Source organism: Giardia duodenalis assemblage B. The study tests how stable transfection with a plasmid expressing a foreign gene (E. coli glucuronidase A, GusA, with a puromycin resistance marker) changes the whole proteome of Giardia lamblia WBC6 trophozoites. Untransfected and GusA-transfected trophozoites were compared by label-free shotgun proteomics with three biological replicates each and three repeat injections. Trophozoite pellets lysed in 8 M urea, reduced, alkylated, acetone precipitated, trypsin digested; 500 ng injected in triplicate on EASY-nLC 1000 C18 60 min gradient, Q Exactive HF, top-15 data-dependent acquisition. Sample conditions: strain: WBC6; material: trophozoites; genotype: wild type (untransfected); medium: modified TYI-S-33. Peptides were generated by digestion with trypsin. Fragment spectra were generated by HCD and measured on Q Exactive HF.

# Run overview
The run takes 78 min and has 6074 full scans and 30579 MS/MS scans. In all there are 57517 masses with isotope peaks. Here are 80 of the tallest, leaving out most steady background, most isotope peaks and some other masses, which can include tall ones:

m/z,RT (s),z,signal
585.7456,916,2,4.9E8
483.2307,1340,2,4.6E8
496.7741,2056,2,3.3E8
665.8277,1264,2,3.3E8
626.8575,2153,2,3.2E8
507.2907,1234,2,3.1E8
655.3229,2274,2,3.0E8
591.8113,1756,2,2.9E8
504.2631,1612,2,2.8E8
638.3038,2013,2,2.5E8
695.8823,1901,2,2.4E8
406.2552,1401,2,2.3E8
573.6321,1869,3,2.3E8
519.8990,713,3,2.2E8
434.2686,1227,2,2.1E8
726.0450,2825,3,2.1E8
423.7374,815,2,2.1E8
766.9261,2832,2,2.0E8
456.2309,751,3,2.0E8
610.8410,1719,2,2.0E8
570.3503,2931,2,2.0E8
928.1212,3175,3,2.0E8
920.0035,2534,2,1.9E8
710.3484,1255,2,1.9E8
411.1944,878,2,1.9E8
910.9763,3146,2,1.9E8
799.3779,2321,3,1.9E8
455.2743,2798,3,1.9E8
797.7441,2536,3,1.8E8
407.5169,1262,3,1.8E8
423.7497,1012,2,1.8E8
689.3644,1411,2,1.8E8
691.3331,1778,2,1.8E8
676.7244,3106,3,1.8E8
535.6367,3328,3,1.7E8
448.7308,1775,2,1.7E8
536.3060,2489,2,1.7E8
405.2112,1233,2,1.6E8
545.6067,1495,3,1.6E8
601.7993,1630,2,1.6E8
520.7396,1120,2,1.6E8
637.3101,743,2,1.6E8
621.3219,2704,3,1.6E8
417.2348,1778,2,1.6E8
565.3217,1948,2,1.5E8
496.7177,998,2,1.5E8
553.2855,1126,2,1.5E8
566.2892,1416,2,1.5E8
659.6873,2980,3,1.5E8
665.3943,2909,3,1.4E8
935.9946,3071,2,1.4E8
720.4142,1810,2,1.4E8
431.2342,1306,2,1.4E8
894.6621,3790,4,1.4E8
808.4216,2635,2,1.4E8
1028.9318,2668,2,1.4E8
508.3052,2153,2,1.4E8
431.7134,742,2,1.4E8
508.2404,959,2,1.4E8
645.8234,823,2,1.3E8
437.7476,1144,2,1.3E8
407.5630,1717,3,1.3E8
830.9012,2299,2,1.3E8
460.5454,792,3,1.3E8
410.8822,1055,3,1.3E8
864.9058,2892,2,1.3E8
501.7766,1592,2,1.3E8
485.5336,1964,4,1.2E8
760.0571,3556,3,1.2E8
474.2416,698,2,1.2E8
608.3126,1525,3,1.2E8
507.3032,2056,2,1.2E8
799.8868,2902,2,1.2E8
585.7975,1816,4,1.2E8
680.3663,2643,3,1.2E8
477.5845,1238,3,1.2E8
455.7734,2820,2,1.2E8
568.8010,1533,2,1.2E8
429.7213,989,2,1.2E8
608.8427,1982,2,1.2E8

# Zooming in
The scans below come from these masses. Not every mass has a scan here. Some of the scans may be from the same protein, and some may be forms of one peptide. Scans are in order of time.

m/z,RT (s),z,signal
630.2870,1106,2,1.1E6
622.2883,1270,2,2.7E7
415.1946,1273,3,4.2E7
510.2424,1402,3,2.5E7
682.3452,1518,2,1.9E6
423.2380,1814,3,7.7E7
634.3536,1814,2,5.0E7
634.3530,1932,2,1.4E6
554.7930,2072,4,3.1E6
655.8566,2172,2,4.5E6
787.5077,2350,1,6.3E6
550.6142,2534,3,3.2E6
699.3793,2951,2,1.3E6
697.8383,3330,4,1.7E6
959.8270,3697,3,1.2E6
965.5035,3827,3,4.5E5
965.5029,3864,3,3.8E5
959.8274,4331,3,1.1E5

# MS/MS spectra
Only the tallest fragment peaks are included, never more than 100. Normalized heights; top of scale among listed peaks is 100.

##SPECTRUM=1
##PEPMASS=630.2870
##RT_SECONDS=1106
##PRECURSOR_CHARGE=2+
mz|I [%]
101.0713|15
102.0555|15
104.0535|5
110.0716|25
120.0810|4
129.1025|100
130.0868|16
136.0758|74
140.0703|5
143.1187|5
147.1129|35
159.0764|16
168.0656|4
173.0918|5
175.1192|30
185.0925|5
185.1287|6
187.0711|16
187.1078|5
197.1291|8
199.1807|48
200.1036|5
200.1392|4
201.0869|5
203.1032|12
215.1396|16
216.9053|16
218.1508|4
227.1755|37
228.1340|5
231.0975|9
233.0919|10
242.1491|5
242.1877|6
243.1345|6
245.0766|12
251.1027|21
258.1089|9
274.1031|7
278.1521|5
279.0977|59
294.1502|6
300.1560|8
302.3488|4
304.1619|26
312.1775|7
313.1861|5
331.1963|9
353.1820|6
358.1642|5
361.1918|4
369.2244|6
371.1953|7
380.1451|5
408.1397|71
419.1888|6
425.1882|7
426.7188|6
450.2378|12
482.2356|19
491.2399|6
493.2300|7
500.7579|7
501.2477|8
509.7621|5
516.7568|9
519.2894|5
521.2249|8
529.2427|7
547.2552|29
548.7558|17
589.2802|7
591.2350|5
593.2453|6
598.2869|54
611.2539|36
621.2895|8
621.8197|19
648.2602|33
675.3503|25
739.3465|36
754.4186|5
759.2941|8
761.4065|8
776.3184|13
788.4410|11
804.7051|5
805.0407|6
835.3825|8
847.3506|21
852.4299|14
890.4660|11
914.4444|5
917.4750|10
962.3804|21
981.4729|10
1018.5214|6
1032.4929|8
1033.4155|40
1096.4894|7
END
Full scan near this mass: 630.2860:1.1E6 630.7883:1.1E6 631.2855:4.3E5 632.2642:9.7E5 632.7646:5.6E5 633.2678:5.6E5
Peptide: YDEIKGEM[+15.9949]MK
Est. probability: 0.65
Close rivals: YDEIKGEMM[+15.9949]K - 0.30
Source protein: Elongation factor 1-alpha (QR46_4633, A0A132NMZ1)
Matched peaks under the best match:
* 102.0555 = immonium E
* 104.0535 = immonium M
* 129.1025 = y1-H2O
* 130.0868 = y1-NH3
* 136.0758 = immonium Y
* 147.1129 = y1
* 251.1027 = a2
* 278.1521 = y2
* 279.0977 = b2
* 361.1918 = y3-CH4SO
* 380.1451 = a3
* 408.1397 = b3
* 425.1882 = y3
* 426.7188 = y7^2
* 482.2356 = y8-H2O^2
* 491.2399 = y8^2
* 493.2300 = a4
* 516.7568 = y9-CH4SO^2
* 521.2249 = b4
* 547.2552 = y5-CH4SO
* 548.7558 = y9^2
* 593.2453 = y5-H2O
* 598.2869 = parent-CH4SO^2
* 611.2539 = y5
* 675.3503 = y6-CH4SO
* 739.3465 = y6
* 835.3825 = b7
* 852.4299 = y7
* 917.4750 = y8-CH4SO
* 981.4729 = y8
Likely co-fragmented peptide: LLADAQGGDDER [z=2] - y1 175.1192, b2 227.1755, y2 304.1619, y3 419.1888, y5 591.2350, y6 648.2602, y7 776.3184, y8 847.3506, y9 962.3804, y10 1033.4155

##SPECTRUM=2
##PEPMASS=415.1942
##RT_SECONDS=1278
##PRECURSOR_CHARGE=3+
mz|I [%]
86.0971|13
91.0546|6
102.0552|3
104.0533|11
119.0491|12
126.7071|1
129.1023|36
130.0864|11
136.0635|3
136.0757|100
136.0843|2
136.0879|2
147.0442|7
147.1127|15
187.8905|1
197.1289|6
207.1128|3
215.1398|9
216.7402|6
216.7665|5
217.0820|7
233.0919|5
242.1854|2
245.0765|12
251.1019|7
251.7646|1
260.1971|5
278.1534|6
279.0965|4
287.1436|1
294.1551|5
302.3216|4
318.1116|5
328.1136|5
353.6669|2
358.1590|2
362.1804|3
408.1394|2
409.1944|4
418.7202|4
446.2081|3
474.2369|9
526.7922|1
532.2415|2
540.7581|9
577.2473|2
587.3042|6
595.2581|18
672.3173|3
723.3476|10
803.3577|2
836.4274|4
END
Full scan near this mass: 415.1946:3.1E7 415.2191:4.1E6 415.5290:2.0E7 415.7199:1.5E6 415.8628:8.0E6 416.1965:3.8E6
Peptide: YDEIKGEMMK
Est. probability: 0.99
Source protein: Elongation factor 1-alpha (QR46_4633, A0A132NMZ1)
Matched peaks:
* 86.0971 = immonium L/I
* 102.0552 = immonium E
* 104.0533 = immonium M
* 129.1023 = y1-H2O
* 130.0864 = y1-NH3
* 136.0757 = immonium Y
* 147.1127 = y1
* 217.0820 = internal DE-CO
* 242.1854 = internal IK
* 245.0765 = internal DE
* 251.1019 = a2
* 278.1534 = y2
* 279.0965 = b2
* 318.1116 = internal GEM
* 353.6669 = y6-NH3^2
* 358.1590 = internal DEI
* 362.1804 = y6^2
* 408.1394 = b3
* 409.1944 = y3
* 418.7202 = y7^2
* 446.2081 = internal KGEM
* 474.2369 = y8-H2O^2
* 532.2415 = y9-NH3^2
* 540.7581 = y9^2
* 577.2473 = y5-H2O
* 595.2581 = y5
* 723.3476 = y6
* 836.4274 = y7

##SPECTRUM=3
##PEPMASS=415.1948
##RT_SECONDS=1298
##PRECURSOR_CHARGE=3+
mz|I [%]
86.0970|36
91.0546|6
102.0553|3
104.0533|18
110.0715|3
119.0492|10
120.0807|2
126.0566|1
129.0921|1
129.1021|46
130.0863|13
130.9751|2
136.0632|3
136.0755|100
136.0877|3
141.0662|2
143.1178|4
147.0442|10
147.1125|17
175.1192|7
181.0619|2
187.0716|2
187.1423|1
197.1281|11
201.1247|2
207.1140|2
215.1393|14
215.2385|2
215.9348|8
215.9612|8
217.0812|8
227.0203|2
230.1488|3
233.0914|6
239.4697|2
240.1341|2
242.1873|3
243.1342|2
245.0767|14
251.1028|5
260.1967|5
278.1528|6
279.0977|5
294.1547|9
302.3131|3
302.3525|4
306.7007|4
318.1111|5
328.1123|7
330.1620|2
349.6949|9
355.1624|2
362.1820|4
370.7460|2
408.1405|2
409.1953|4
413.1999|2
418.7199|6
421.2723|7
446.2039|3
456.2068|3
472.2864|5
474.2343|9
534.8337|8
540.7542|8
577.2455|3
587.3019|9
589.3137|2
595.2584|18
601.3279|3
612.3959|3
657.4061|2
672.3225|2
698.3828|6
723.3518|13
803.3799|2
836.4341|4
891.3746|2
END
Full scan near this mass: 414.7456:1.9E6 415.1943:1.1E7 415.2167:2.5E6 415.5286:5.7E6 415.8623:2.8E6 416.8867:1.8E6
Same precursor as scan 2 and at about the same time. Recurring here: that scan's y2, y3, y5, y6, y6^2, y7, y7^2 and y9^2.
Peptide: YDEIKGEMMK
Est. probability: 0.99
Source protein: Elongation factor 1-alpha (QR46_4633, A0A132NMZ1)
Matched peaks:
* 86.0970 = immonium L/I
* 102.0553 = immonium E
* 104.0533 = immonium M
* 129.1021 = y1-H2O
* 130.0863 = y1-NH3
* 136.0755 = immonium Y
* 147.1125 = y1
* 187.0716 = internal GE
* 215.1393 = internal EI-CO
* 217.0812 = internal DE-CO
* 242.1873 = internal IK
* 243.1342 = internal EI
* 245.0767 = internal DE
* 251.1028 = a2
* 278.1528 = y2
* 279.0977 = b2
* 318.1111 = internal GEM
* 362.1820 = y6^2
* 408.1405 = b3
* 409.1953 = y3
* 418.7199 = y7^2
* 446.2039 = internal KGEM
* 474.2343 = y8-H2O^2
* 540.7542 = y9^2
* 577.2455 = y5-H2O
* 595.2584 = y5
* 723.3518 = y6
* 836.4341 = y7

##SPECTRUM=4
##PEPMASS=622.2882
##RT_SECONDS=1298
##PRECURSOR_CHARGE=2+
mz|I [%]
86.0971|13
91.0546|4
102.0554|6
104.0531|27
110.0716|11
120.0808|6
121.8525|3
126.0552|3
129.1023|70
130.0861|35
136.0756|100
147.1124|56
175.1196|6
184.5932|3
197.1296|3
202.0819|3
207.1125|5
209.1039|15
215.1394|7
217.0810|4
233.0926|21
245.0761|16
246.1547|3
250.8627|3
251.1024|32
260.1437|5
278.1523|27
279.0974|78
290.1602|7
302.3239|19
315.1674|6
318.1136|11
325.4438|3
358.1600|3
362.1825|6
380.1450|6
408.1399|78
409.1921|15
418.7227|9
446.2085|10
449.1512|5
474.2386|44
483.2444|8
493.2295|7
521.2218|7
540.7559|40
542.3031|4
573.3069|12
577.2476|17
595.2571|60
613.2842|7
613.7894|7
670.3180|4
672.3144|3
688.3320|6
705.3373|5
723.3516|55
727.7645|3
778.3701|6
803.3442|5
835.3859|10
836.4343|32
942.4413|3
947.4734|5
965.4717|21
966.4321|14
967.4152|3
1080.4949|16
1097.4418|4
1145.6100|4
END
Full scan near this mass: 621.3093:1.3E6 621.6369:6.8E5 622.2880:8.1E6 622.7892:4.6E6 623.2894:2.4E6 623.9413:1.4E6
The same neutral mass as scan 3, at another charge and at about the same time. The peaks in common include scan 3's y2, y3, y5, y6, y6^2, y7, y7^2 and y9^2.
Peptide: YDEIKGEMMK
Est. probability: 0.99
Source protein: Elongation factor 1-alpha (QR46_4633, A0A132NMZ1)
Matched peaks:
* 86.0971 = immonium L/I
* 102.0554 = immonium E
* 104.0531 = immonium M
* 129.1023 = y1-H2O
* 130.0861 = y1-NH3
* 136.0756 = immonium Y
* 147.1124 = y1
* 217.0810 = internal DE-CO
* 245.0761 = internal DE
* 251.1024 = a2
* 260.1437 = y2-H2O
* 278.1523 = y2
* 279.0974 = b2
* 315.1674 = internal KGE
* 318.1136 = internal GEM
* 358.1600 = internal DEI
* 362.1825 = y6^2
* 380.1450 = a3
* 408.1399 = b3
* 409.1921 = y3
* 418.7227 = y7^2
* 446.2085 = internal KGEM
* 449.1512 = internal GEMM
* 474.2386 = y8-H2O^2
* 483.2444 = y8^2
* 493.2295 = a4
* 521.2218 = b4
* 540.7559 = y9^2
* 577.2476 = y5-H2O
* 595.2571 = y5
* 613.2842 = parent-H2O^2
* 613.7894 = parent-H2O^2 M+1
* 688.3320 = b6-H2O
* 705.3373 = y6-H2O
* 723.3516 = y6
* 835.3859 = b7
* 836.4343 = y7
* 947.4734 = y8-H2O
* 965.4717 = y8
* 966.4321 = b8
* 1080.4949 = y9

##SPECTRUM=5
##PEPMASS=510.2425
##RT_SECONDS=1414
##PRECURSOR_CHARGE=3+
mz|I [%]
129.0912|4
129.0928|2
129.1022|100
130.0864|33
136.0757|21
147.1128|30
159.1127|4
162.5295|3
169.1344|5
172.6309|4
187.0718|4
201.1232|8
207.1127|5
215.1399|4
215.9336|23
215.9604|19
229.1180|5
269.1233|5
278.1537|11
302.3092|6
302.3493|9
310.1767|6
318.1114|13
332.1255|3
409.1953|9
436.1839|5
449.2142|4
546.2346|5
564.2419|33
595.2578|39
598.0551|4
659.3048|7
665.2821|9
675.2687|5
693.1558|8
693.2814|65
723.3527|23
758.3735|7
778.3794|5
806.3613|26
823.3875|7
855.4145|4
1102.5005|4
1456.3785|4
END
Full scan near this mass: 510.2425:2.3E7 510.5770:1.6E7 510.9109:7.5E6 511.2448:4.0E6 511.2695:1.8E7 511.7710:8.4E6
Relative to scan 3, the neutral mass is about 285.14 Da heavier. Shared peaks include that scan's y1, y2, y3, y5 and y6. Shifted by that mass: that scan's b2 to 564.2419 (b4 here), b3 to 693.2814 (b5 here).
Peptide: ERYDEIKGEMMK
Est. probability: 0.99
Source protein: Elongation factor 1-alpha (QR46_4633, A0A132NMZ1)
Matched peaks:
* 129.1022 = y1-H2O
* 130.0864 = y1-NH3
* 136.0757 = immonium Y
* 147.1128 = y1
* 187.0718 = internal GE
* 269.1233 = b2-NH3
* 278.1537 = y2
* 318.1114 = internal GEM
* 409.1953 = y3
* 449.2142 = b3
* 546.2346 = b4-H2O
* 564.2419 = b4
* 595.2578 = y5
* 675.2687 = b5-H2O
* 693.2814 = b5
* 723.3527 = y6
* 806.3613 = b6

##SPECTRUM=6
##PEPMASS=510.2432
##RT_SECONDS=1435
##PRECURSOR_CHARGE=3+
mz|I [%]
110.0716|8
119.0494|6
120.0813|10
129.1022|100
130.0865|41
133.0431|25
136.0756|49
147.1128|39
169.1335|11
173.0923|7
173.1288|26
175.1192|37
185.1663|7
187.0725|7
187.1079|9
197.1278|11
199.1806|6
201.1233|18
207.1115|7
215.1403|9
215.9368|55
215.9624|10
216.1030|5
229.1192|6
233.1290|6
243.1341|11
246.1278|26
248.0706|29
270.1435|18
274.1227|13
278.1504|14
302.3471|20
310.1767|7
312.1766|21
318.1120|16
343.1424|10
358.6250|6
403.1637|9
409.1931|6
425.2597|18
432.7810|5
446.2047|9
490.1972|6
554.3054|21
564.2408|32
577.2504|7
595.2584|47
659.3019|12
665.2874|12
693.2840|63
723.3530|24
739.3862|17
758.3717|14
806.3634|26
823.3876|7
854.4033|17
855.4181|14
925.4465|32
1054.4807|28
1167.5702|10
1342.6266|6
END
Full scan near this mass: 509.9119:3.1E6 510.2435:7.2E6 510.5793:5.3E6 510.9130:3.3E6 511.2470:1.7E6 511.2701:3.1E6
Same precursor as scan 5 and at about the same time. Shared peaks include scan 5's b4, b5, b6, y1, y2, y3, y5 and y6.
Peptide: ERYDEIKGEMMK
Est. probability: 0.99
Source protein: Elongation factor 1-alpha (QR46_4633, A0A132NMZ1)
Matched peaks:
* 129.1022 = y1-H2O
* 130.0865 = y1-NH3
* 136.0756 = immonium Y
* 147.1128 = y1
* 216.1030 = b3-H2O^2
* 278.1504 = y2
* 318.1120 = internal GEM
* 409.1931 = y3
* 446.2047 = internal KGEM
* 564.2408 = b4
* 577.2504 = y5-H2O
* 595.2584 = y5
* 665.2874 = a5
* 693.2840 = b5
* 723.3530 = y6
* 806.3634 = b6

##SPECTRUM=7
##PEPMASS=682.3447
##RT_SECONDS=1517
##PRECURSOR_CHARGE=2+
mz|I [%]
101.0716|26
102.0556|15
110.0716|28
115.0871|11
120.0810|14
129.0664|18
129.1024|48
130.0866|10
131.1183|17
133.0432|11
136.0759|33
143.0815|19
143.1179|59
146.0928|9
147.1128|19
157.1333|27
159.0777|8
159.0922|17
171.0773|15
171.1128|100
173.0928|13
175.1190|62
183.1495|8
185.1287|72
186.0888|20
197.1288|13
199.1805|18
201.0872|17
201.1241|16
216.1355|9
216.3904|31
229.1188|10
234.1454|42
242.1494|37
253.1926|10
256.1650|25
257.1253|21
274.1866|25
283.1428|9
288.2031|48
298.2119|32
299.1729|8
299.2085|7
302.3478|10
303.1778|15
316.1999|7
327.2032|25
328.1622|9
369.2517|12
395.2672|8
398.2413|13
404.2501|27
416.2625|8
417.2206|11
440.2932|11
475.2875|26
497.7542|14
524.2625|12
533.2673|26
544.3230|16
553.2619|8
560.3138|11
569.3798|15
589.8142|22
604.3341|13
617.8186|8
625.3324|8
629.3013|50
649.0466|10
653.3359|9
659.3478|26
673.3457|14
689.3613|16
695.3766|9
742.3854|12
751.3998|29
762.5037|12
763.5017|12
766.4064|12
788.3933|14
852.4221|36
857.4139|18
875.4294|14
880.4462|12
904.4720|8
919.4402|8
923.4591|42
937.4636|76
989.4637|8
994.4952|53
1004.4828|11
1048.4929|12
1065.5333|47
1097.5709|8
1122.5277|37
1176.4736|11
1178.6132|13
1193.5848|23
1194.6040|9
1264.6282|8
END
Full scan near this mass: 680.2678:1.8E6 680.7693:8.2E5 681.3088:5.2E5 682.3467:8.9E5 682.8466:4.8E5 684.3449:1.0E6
Peptide: VAAGQGEFEAGISK
Est. probability: 0.99
Source protein: Elongation factor 1-alpha (QR46_4633, A0A132NMZ1)
Matched peaks:
* 101.0716 = immonium Q
* 102.0556 = immonium E
* 120.0810 = immonium F
* 129.1024 = y1-H2O
* 130.0866 = y1-NH3
* 143.1179 = a2
* 147.1128 = y1
* 171.1128 = b2
* 216.1355 = y2-H2O
* 234.1454 = y2
* 242.1494 = b3
* 257.1253 = internal AGQ
* 299.1729 = b4
* 328.1622 = internal AAGQ
* 404.2501 = y4
* 475.2875 = y5
* 524.2625 = y10-H2O^2
* 533.2673 = y10^2
* 553.2619 = y11-NH3^2
* 604.3341 = y6
* 673.3457 = parent-H2O^2
* 751.3998 = y7
* 880.4462 = y8
* 919.4402 = y9-H2O
* 937.4636 = y9
* 1048.4929 = y10-NH3
* 1065.5333 = y10
* 1122.5277 = y11
* 1193.5848 = y12
* 1264.6282 = y13

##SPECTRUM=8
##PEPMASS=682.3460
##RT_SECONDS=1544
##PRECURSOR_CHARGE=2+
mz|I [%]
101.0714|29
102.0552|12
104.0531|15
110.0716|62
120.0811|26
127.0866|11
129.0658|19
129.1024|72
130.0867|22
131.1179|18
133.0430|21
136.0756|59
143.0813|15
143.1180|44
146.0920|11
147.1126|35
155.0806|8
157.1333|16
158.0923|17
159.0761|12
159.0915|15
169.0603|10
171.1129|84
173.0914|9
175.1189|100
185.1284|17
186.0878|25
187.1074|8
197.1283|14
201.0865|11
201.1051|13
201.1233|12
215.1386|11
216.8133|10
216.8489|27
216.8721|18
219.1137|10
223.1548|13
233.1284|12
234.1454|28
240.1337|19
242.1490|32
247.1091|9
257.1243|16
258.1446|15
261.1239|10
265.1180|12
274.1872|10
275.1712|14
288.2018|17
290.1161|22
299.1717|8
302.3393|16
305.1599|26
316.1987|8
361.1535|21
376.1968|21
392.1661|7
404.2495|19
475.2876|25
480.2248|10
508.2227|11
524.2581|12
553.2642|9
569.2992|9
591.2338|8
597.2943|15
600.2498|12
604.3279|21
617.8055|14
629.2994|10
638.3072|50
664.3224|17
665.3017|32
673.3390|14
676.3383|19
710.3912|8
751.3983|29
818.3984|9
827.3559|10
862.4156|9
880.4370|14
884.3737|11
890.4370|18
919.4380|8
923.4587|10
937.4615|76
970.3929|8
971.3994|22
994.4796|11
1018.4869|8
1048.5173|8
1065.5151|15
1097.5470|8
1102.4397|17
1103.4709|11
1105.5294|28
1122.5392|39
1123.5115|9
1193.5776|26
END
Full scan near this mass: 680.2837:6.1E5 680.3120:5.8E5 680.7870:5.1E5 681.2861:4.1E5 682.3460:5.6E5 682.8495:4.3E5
The same precursor as scan 7 and at about the same time. Recurring here: scan 7's y5, y6, y7, y8, y9, y10, y11 and y12.
Peptide: VAAGQGEFEAGISK
Est. probability: 0.99
Source protein: Elongation factor 1-alpha (QR46_4633, A0A132NMZ1)
Matched peaks:
* 101.0714 = immonium Q
* 102.0552 = immonium E
* 120.0811 = immonium F
* 129.1024 = y1-H2O
* 130.0867 = y1-NH3
* 143.1180 = a2
* 147.1126 = y1
* 171.1129 = b2
* 234.1454 = y2
* 240.1337 = internal GIS-H2O
* 242.1490 = b3
* 257.1243 = internal AGQ
* 258.1446 = internal GIS
* 299.1717 = b4
* 376.1968 = y7^2
* 404.2495 = y4
* 475.2876 = y5
* 524.2581 = y10-H2O^2
* 553.2642 = y11-NH3^2
* 597.2943 = y12^2
* 604.3279 = y6
* 673.3390 = parent-H2O^2
* 751.3983 = y7
* 880.4370 = y8
* 919.4380 = y9-H2O
* 937.4615 = y9
* 1065.5151 = y10
* 1122.5392 = y11
* 1193.5776 = y12

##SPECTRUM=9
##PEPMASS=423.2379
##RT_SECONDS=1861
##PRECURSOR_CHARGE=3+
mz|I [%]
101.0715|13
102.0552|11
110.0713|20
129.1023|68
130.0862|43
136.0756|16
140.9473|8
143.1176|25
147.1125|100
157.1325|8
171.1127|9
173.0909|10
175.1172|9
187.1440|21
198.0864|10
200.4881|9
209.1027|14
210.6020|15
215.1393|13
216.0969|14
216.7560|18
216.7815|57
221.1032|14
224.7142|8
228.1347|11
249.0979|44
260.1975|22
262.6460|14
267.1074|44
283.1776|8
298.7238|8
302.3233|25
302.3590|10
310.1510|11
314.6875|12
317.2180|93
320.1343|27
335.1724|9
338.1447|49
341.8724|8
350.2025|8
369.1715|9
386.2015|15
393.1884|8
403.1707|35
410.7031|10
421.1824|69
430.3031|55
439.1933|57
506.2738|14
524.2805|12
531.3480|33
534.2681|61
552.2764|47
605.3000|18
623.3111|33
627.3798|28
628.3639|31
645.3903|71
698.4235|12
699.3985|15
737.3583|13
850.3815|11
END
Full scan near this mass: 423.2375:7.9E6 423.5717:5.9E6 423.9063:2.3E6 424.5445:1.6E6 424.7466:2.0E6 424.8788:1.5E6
Peptide: EHATLANTLGIK
Est. probability: 0.99
Source protein: Elongation factor 1-alpha (QR46_4633, A0A132NMZ1)
Matched peaks:
* 102.0552 = a1
* 110.0713 = immonium H
* 129.1023 = y1-H2O
* 130.0862 = y1-NH3
* 143.1176 = internal LG-CO
* 147.1125 = y1
* 171.1127 = internal LG
* 173.0909 = internal AT
* 187.1440 = internal TL-CO
* 198.0864 = internal NT-H2O
* 209.1027 = internal HA
* 215.1393 = internal TL
* 216.0969 = internal NT
* 249.0979 = b2-H2O
* 260.1975 = y2
* 267.1074 = b2
* 310.1510 = a3
* 314.6875 = y6-NH3^2
* 317.2180 = y3
* 320.1343 = b3-H2O
* 338.1447 = b3
* 350.2025 = y7-NH3^2
* 386.2015 = internal NTLG
* 410.7031 = b8-H2O^2
* 421.1824 = b4-H2O
* 430.3031 = y4
* 439.1933 = b4
* 524.2805 = a5
* 531.3480 = y5
* 534.2681 = b5-H2O
* 552.2764 = b5
* 605.3000 = b6-H2O
* 623.3111 = b6
* 627.3798 = y6-H2O
* 628.3639 = y6-NH3
* 645.3903 = y6
* 698.4235 = y7-H2O
* 699.3985 = y7-NH3
* 737.3583 = b7

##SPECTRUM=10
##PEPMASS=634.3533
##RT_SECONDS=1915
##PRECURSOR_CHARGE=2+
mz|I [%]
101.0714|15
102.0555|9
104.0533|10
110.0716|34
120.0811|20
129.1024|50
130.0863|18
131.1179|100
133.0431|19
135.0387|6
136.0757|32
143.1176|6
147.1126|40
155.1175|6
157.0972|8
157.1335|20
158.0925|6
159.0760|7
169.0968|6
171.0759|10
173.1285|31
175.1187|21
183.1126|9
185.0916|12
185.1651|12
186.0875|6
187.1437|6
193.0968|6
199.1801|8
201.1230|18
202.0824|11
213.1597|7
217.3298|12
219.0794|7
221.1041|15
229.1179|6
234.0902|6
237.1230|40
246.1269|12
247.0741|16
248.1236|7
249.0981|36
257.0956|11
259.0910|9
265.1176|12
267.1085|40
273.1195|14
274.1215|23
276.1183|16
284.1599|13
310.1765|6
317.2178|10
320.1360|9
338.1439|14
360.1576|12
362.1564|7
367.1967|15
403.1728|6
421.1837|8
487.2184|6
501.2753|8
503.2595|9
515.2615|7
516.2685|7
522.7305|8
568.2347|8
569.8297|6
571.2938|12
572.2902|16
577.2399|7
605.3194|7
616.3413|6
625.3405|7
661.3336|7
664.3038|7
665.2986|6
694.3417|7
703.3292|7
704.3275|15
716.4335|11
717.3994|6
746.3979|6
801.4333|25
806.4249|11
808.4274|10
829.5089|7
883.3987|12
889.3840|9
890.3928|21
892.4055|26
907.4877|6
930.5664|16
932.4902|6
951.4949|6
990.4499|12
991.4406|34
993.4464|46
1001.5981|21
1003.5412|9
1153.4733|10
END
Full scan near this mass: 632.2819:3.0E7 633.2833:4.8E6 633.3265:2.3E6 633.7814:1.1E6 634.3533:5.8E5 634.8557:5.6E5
Same neutral mass as scan 9, in a different charge state. Shared peaks include that scan's b2, b3, y1 and y3.
Peptide: EHATLANTLGIK
Est. probability: 0.99
Source protein: Elongation factor 1-alpha (QR46_4633, A0A132NMZ1)
Matched peaks:
* 102.0555 = a1
* 110.0716 = immonium H
* 129.1024 = y1-H2O
* 130.0863 = y1-NH3
* 147.1126 = y1
* 249.0981 = b2-H2O
* 267.1085 = b2
* 317.2178 = y3
* 320.1360 = b3-H2O
* 338.1439 = b3
* 421.1837 = b4-H2O
* 569.8297 = y11^2
* 625.3405 = parent-H2O^2
* 716.4335 = y7
* 829.5089 = y8
* 930.5664 = y9
* 951.4949 = b9
* 1001.5981 = y10

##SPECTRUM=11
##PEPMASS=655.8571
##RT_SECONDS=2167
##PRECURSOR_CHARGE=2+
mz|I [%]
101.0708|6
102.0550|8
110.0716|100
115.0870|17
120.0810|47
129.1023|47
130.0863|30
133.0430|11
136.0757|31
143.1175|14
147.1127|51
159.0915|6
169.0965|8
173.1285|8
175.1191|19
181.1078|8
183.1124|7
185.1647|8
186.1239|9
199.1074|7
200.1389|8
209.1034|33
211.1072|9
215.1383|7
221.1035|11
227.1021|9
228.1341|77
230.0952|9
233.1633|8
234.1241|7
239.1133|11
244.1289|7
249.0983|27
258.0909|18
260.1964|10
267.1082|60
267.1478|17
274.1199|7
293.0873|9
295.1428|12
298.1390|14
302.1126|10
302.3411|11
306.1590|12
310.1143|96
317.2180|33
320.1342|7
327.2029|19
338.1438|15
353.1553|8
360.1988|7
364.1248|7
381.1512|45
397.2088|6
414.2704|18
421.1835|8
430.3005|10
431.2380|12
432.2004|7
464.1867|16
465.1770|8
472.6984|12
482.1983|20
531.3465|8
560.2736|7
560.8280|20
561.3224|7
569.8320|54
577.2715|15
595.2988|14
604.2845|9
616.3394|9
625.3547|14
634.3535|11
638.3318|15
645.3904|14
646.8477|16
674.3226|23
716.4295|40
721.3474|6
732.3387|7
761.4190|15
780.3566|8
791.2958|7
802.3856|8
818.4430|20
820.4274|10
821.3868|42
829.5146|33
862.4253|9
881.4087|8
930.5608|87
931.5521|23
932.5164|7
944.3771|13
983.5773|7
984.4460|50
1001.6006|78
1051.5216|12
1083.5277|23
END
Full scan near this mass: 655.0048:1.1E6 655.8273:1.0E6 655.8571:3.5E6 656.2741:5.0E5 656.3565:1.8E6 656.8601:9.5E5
Compared with scan 10, the neutral mass is about 43.01 Da heavier. Recurring here: scan 10's y1, y3, y7, y8, y9, y10 and y11^2. Moved by the same mass: that scan's b2 to 310.1143, b3 to 381.1512.
Peptide: [+43.0058]-EHATLANTLGIK
Est. probability: 0.90
Source protein: Elongation factor 1-alpha (QR46_4633, A0A132NMZ1)
Matched peaks:
* 102.0550 = immonium E
* 110.0716 = immonium H
* 129.1023 = y1-H2O
* 130.0863 = y1-NH3
* 147.1127 = y1
* 181.1078 = internal HA-CO
* 209.1034 = internal HA
* 215.1383 = internal TL
* 260.1964 = y2
* 310.1143 = b2
* 317.2180 = y3
* 353.1553 = a3
* 381.1512 = b3
* 430.3005 = y4
* 432.2004 = b8-H2O^2
* 464.1867 = b4-H2O
* 482.1983 = b4
* 531.3465 = y5
* 560.8280 = y11-H2O^2
* 561.3224 = y11-NH3^2
* 569.8320 = y11^2
* 577.2715 = b5-H2O
* 645.3904 = y6
* 646.8477 = parent-H2O^2
* 716.4295 = y7
* 780.3566 = b7
* 829.5146 = y8
* 881.4087 = b8
* 930.5608 = y9
* 1001.6006 = y10
* 1051.5216 = b10

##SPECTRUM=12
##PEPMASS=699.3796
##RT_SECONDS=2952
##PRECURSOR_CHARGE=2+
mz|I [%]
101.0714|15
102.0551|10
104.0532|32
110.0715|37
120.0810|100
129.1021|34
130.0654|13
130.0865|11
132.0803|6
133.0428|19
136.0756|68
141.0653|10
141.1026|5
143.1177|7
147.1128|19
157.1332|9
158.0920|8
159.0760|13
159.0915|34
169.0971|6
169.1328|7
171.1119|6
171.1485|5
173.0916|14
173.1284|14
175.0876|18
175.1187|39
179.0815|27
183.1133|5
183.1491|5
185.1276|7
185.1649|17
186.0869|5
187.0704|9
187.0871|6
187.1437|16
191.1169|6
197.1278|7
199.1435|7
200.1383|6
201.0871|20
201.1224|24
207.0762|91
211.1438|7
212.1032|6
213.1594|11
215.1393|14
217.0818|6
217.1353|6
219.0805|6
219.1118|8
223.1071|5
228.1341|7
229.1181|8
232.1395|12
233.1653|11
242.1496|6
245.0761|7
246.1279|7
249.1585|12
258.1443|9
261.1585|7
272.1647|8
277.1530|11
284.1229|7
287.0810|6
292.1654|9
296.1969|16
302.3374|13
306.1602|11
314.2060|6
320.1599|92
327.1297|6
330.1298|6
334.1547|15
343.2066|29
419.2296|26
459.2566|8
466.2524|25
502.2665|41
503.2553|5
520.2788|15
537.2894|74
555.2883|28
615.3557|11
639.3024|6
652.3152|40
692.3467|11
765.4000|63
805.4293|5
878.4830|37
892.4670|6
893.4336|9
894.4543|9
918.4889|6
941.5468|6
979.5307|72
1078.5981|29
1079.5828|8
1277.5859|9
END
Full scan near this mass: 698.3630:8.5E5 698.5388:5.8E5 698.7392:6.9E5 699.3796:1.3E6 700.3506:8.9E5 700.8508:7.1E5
Peptide: [+43.0058]-YIVTIIDAPGHR
Est. probability: 0.90
Source protein: Elongation factor 1-alpha (QR46_4633, A0A132NMZ1)
Matched peaks:
* 110.0715 = immonium H
* 136.0756 = immonium Y
* 141.1026 = internal AP-CO
* 158.0920 = y1-NH3
* 159.0760 = internal DA-CO
* 169.0971 = internal AP
* 173.1284 = internal VT-CO
* 175.1187 = y1
* 179.0815 = a1
* 183.1133 = internal VT-H2O
* 185.1649 = internal IV-CO
* 187.0704 = internal DA
* 187.1437 = internal TI-CO
* 197.1278 = internal TI-H2O
* 201.1224 = internal VT
* 207.0762 = b1
* 213.1594 = internal IV
* 215.1393 = internal TI
* 229.1181 = internal ID
* 284.1229 = internal DAP
* 292.1654 = a2
* 296.1969 = internal IVT-H2O
* 314.2060 = internal IVT
* 320.1599 = b2
* 419.2296 = b3
* 466.2524 = y4
* 502.2665 = b4-H2O
* 520.2788 = b4
* 537.2894 = y5
* 615.3557 = b5-H2O
* 652.3152 = y6
* 765.4000 = y7
* 878.4830 = y8
* 979.5307 = y9
* 1078.5981 = y10

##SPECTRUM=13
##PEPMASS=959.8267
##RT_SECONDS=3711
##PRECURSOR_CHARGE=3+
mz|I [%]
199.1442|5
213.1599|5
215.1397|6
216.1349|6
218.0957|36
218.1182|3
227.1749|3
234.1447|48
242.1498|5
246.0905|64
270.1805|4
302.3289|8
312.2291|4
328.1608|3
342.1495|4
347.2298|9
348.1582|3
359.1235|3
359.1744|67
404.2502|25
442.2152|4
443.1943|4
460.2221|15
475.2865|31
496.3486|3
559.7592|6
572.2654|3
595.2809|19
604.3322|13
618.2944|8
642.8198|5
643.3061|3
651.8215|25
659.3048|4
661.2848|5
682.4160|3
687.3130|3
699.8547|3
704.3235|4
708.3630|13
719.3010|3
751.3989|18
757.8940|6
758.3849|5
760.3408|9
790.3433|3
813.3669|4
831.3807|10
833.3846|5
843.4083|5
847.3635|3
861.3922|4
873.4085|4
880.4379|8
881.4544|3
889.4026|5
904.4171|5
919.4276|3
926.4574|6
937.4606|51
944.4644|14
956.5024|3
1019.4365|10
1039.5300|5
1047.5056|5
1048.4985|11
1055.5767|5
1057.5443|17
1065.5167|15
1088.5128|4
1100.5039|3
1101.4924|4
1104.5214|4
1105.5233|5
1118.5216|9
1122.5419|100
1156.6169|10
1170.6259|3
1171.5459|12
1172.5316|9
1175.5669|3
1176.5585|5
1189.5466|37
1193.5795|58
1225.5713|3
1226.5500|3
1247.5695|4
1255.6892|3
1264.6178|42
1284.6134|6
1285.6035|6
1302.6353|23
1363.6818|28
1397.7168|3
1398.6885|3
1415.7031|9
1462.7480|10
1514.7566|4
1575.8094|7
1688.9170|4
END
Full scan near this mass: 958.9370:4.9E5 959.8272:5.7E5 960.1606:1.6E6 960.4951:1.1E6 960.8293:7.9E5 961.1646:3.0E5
Relative to scan 8, this peptide measures about 1513.78 Da heavier. Recurring here: that scan's y5, y6, y7, y8, y9, y10, y11 and y12.
Peptide: NMITGTSQADVAILVVAAGQGEFEAGISK
Est. probability: 0.99
Source protein: Elongation factor 1-alpha (QR46_4633, A0A132NMZ1)
Matched peaks:
* 199.1442 = internal VV
* 213.1599 = internal LV
* 215.1397 = internal IT
* 216.1349 = y2-H2O
* 218.0957 = a2
* 227.1749 = internal IL
* 234.1447 = y2
* 242.1498 = internal VAA
* 246.0905 = b2
* 270.1805 = internal VVA
* 312.2291 = internal LVV
* 328.1608 = internal AAGQ
* 342.1495 = b3-NH3
* 347.2298 = y3
* 348.1582 = internal FEA
* 359.1744 = b3
* 404.2502 = y4
* 442.2152 = b4-H2O
* 443.1943 = b4-NH3
* 460.2221 = b4
* 475.2865 = y5
* 604.3322 = y6
* 618.2944 = b6
* 687.3130 = b7-H2O
* 751.3989 = y7
* 833.3846 = b8
* 880.4379 = y8
* 904.4171 = b9
* 937.4606 = y9
* 1019.4365 = b10
* 1047.5056 = y10-H2O
* 1048.4985 = y10-NH3
* 1065.5167 = y10
* 1100.5039 = b11-H2O
* 1101.4924 = b11-NH3
* 1104.5214 = y11-H2O
* 1105.5233 = y11-NH3
* 1118.5216 = b11
* 1122.5419 = y11
* 1171.5459 = b12-H2O
* 1172.5316 = b12-NH3
* 1175.5669 = y12-H2O
* 1176.5585 = y12-NH3
* 1189.5466 = b12
* 1193.5795 = y12
* 1264.6178 = y13
* 1284.6134 = b13-H2O
* 1285.6035 = b13-NH3
* 1302.6353 = b13
* 1363.6818 = y14
* 1397.7168 = b14-H2O
* 1398.6885 = b14-NH3
* 1415.7031 = b14
* 1462.7480 = y15
* 1688.9170 = y17

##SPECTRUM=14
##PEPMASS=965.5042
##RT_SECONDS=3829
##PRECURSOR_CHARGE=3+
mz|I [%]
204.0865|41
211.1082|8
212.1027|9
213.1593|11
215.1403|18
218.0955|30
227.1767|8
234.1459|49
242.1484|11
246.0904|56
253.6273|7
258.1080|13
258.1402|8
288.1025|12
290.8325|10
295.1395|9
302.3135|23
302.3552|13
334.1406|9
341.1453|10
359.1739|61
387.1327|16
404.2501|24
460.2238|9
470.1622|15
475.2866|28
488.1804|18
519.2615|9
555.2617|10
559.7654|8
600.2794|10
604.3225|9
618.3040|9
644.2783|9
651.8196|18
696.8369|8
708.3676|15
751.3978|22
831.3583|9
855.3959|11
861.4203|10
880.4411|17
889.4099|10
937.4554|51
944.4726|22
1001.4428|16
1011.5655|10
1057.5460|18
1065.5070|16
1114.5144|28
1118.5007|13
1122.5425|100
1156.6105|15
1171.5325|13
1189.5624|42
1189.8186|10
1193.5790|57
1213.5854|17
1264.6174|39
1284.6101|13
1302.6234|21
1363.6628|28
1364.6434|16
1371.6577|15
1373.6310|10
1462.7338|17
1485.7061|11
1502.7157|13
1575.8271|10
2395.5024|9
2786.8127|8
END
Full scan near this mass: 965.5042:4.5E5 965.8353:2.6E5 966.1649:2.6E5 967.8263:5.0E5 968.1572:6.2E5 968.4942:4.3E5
Peptide: NM[+15.9949]ITGTSQADVAILVVAAGQGEFEAGISK selected as M+1
Est. probability: 0.90
Source protein: Elongation factor 1-alpha (QR46_4633, A0A132NMZ1)
Matched peaks:
* 234.1459 = y2
* 242.1484 = internal VAA
* 258.1080 = internal EAG
* 334.1406 = internal GEF
* 404.2501 = y4
* 460.2238 = y9-H2O^2
* 475.2866 = y5
* 604.3225 = y6
* 751.3978 = y7
* 831.3583 = b8-H2O
* 880.4411 = y8
* 937.4554 = y9
* 1065.5070 = y10
* 1122.5425 = y11
* 1193.5790 = y12
* 1264.6174 = y13
* 1363.6628 = y14
* 1462.7338 = y15
* 1575.8271 = y16

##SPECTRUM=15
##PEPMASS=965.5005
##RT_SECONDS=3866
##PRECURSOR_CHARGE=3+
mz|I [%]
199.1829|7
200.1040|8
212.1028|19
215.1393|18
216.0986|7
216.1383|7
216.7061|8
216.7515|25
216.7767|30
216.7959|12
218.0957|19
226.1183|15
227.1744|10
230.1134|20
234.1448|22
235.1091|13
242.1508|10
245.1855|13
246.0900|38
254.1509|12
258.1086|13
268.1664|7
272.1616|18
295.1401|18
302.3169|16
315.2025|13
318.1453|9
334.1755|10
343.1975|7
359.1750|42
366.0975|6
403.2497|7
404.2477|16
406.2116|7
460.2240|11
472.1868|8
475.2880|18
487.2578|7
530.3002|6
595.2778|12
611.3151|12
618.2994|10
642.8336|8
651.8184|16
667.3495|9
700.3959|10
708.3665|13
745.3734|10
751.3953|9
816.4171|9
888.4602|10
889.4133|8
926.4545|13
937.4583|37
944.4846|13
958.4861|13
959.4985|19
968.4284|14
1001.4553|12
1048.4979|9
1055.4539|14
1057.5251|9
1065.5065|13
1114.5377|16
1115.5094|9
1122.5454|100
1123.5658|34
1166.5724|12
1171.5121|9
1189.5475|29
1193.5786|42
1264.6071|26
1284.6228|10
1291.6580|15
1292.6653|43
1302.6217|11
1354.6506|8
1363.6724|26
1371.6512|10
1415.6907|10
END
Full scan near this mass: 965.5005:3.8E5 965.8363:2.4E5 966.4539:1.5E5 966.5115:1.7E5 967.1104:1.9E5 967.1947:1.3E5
Peptide: NM[+15.9949]ITGTSQADVAILVVAAGQGEFEAGISK selected as M+1
Est. probability: 0.85
Source protein: Elongation factor 1-alpha (QR46_4633, A0A132NMZ1)
Matched peaks:
* 200.1040 = internal AAG
* 216.1383 = y2-H2O
* 234.1448 = y2
* 242.1508 = internal VAA
* 254.1509 = internal ITG-H2O
* 258.1086 = internal EAG
* 272.1616 = internal ITG
* 404.2477 = y4
* 460.2240 = y9-H2O^2
* 475.2880 = y5
* 751.3953 = y7
* 937.4583 = y9
* 959.4985 = parent-NH3^3
* 1048.4979 = y10-NH3
* 1065.5065 = y10
* 1122.5454 = y11
* 1193.5786 = y12
* 1264.6071 = y13
* 1363.6724 = y14

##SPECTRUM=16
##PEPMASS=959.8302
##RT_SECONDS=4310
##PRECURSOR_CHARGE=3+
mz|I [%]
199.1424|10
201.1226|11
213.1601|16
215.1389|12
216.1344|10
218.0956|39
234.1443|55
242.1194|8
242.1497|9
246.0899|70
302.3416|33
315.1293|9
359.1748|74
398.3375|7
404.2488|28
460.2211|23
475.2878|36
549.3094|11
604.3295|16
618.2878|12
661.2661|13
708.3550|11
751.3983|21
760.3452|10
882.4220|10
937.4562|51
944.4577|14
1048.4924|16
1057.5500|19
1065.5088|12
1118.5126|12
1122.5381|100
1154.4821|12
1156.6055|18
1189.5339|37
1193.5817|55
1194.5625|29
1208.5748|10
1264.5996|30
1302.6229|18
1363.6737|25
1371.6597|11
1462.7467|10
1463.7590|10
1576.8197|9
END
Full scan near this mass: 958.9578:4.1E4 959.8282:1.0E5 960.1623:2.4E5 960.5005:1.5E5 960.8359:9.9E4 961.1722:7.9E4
The same precursor as scan 13, but 10 min later. The peaks in common include scan 13's y7, y9, y10, y11, y12, y13, y14 and y15.
Peptide: NMITGTSQADVAILVVAAGQGEFEAGISK
Est. probability: 0.99
Source protein: Elongation factor 1-alpha (QR46_4633, A0A132NMZ1)
Matched peaks:
* 199.1424 = internal VV
* 201.1226 = internal IS
* 213.1601 = internal LV
* 215.1389 = internal IT
* 216.1344 = y2-H2O
* 218.0956 = a2
* 234.1443 = y2
* 242.1497 = internal VAA
* 246.0899 = b2
* 315.1293 = internal QAD
* 359.1748 = b3
* 404.2488 = y4
* 460.2211 = b4
* 475.2878 = y5
* 604.3295 = y6
* 618.2878 = b6
* 751.3983 = y7
* 937.4562 = y9
* 1048.4924 = y10-NH3
* 1065.5088 = y10
* 1118.5126 = b11
* 1122.5381 = y11
* 1189.5339 = b12
* 1193.5817 = y12
* 1264.5996 = y13
* 1302.6229 = b13
* 1363.6737 = y14
* 1462.7467 = y15
* 1463.7590 = y15 M+1

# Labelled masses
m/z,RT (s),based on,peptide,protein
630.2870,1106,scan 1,YDEIKGEM[+15.9949]MK (site uncertain),Elongation factor 1-alpha (A0A132NMZ1)
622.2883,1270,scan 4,YDEIKGEMMK,Elongation factor 1-alpha (A0A132NMZ1)
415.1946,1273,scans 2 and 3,YDEIKGEMMK,Elongation factor 1-alpha (A0A132NMZ1)
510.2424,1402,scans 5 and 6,ERYDEIKGEMMK,Elongation factor 1-alpha (A0A132NMZ1)
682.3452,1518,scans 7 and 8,VAAGQGEFEAGISK,Elongation factor 1-alpha (A0A132NMZ1)
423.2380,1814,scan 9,EHATLANTLGIK,Elongation factor 1-alpha (A0A132NMZ1)
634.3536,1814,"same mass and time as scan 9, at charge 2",EHATLANTLGIK,Elongation factor 1-alpha (A0A132NMZ1)
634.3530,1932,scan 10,EHATLANTLGIK,Elongation factor 1-alpha (A0A132NMZ1)
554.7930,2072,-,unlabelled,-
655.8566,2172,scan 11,[+43.0058]-EHATLANTLGIK,Elongation factor 1-alpha (A0A132NMZ1)
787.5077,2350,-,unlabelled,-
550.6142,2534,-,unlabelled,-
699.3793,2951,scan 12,[+43.0058]-YIVTIIDAPGHR,Elongation factor 1-alpha (A0A132NMZ1)
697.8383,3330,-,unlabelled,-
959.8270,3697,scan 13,NMITGTSQADVAILVVAAGQGEFEAGISK,Elongation factor 1-alpha (A0A132NMZ1)
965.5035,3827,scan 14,NM[+15.9949]ITGTSQADVAILVVAAGQGEFEAGISK selected as M+1,Elongation factor 1-alpha (A0A132NMZ1)
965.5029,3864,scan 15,NM[+15.9949]ITGTSQADVAILVVAAGQGEFEAGISK selected as M+1,Elongation factor 1-alpha (A0A132NMZ1)
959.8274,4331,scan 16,NMITGTSQADVAILVVAAGQGEFEAGISK,Elongation factor 1-alpha (A0A132NMZ1)

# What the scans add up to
- Scans 1, 2, 3, 4, 5, 6, 7, 8, 9, 10, 11, 12, 13, 14, 15 and 16: 6 peptides of Elongation factor 1-alpha (QR46_4633, A0A132NMZ1). These scans cover residues 85-96, 101-129, 135-146 and 165-176 of its 459 residues.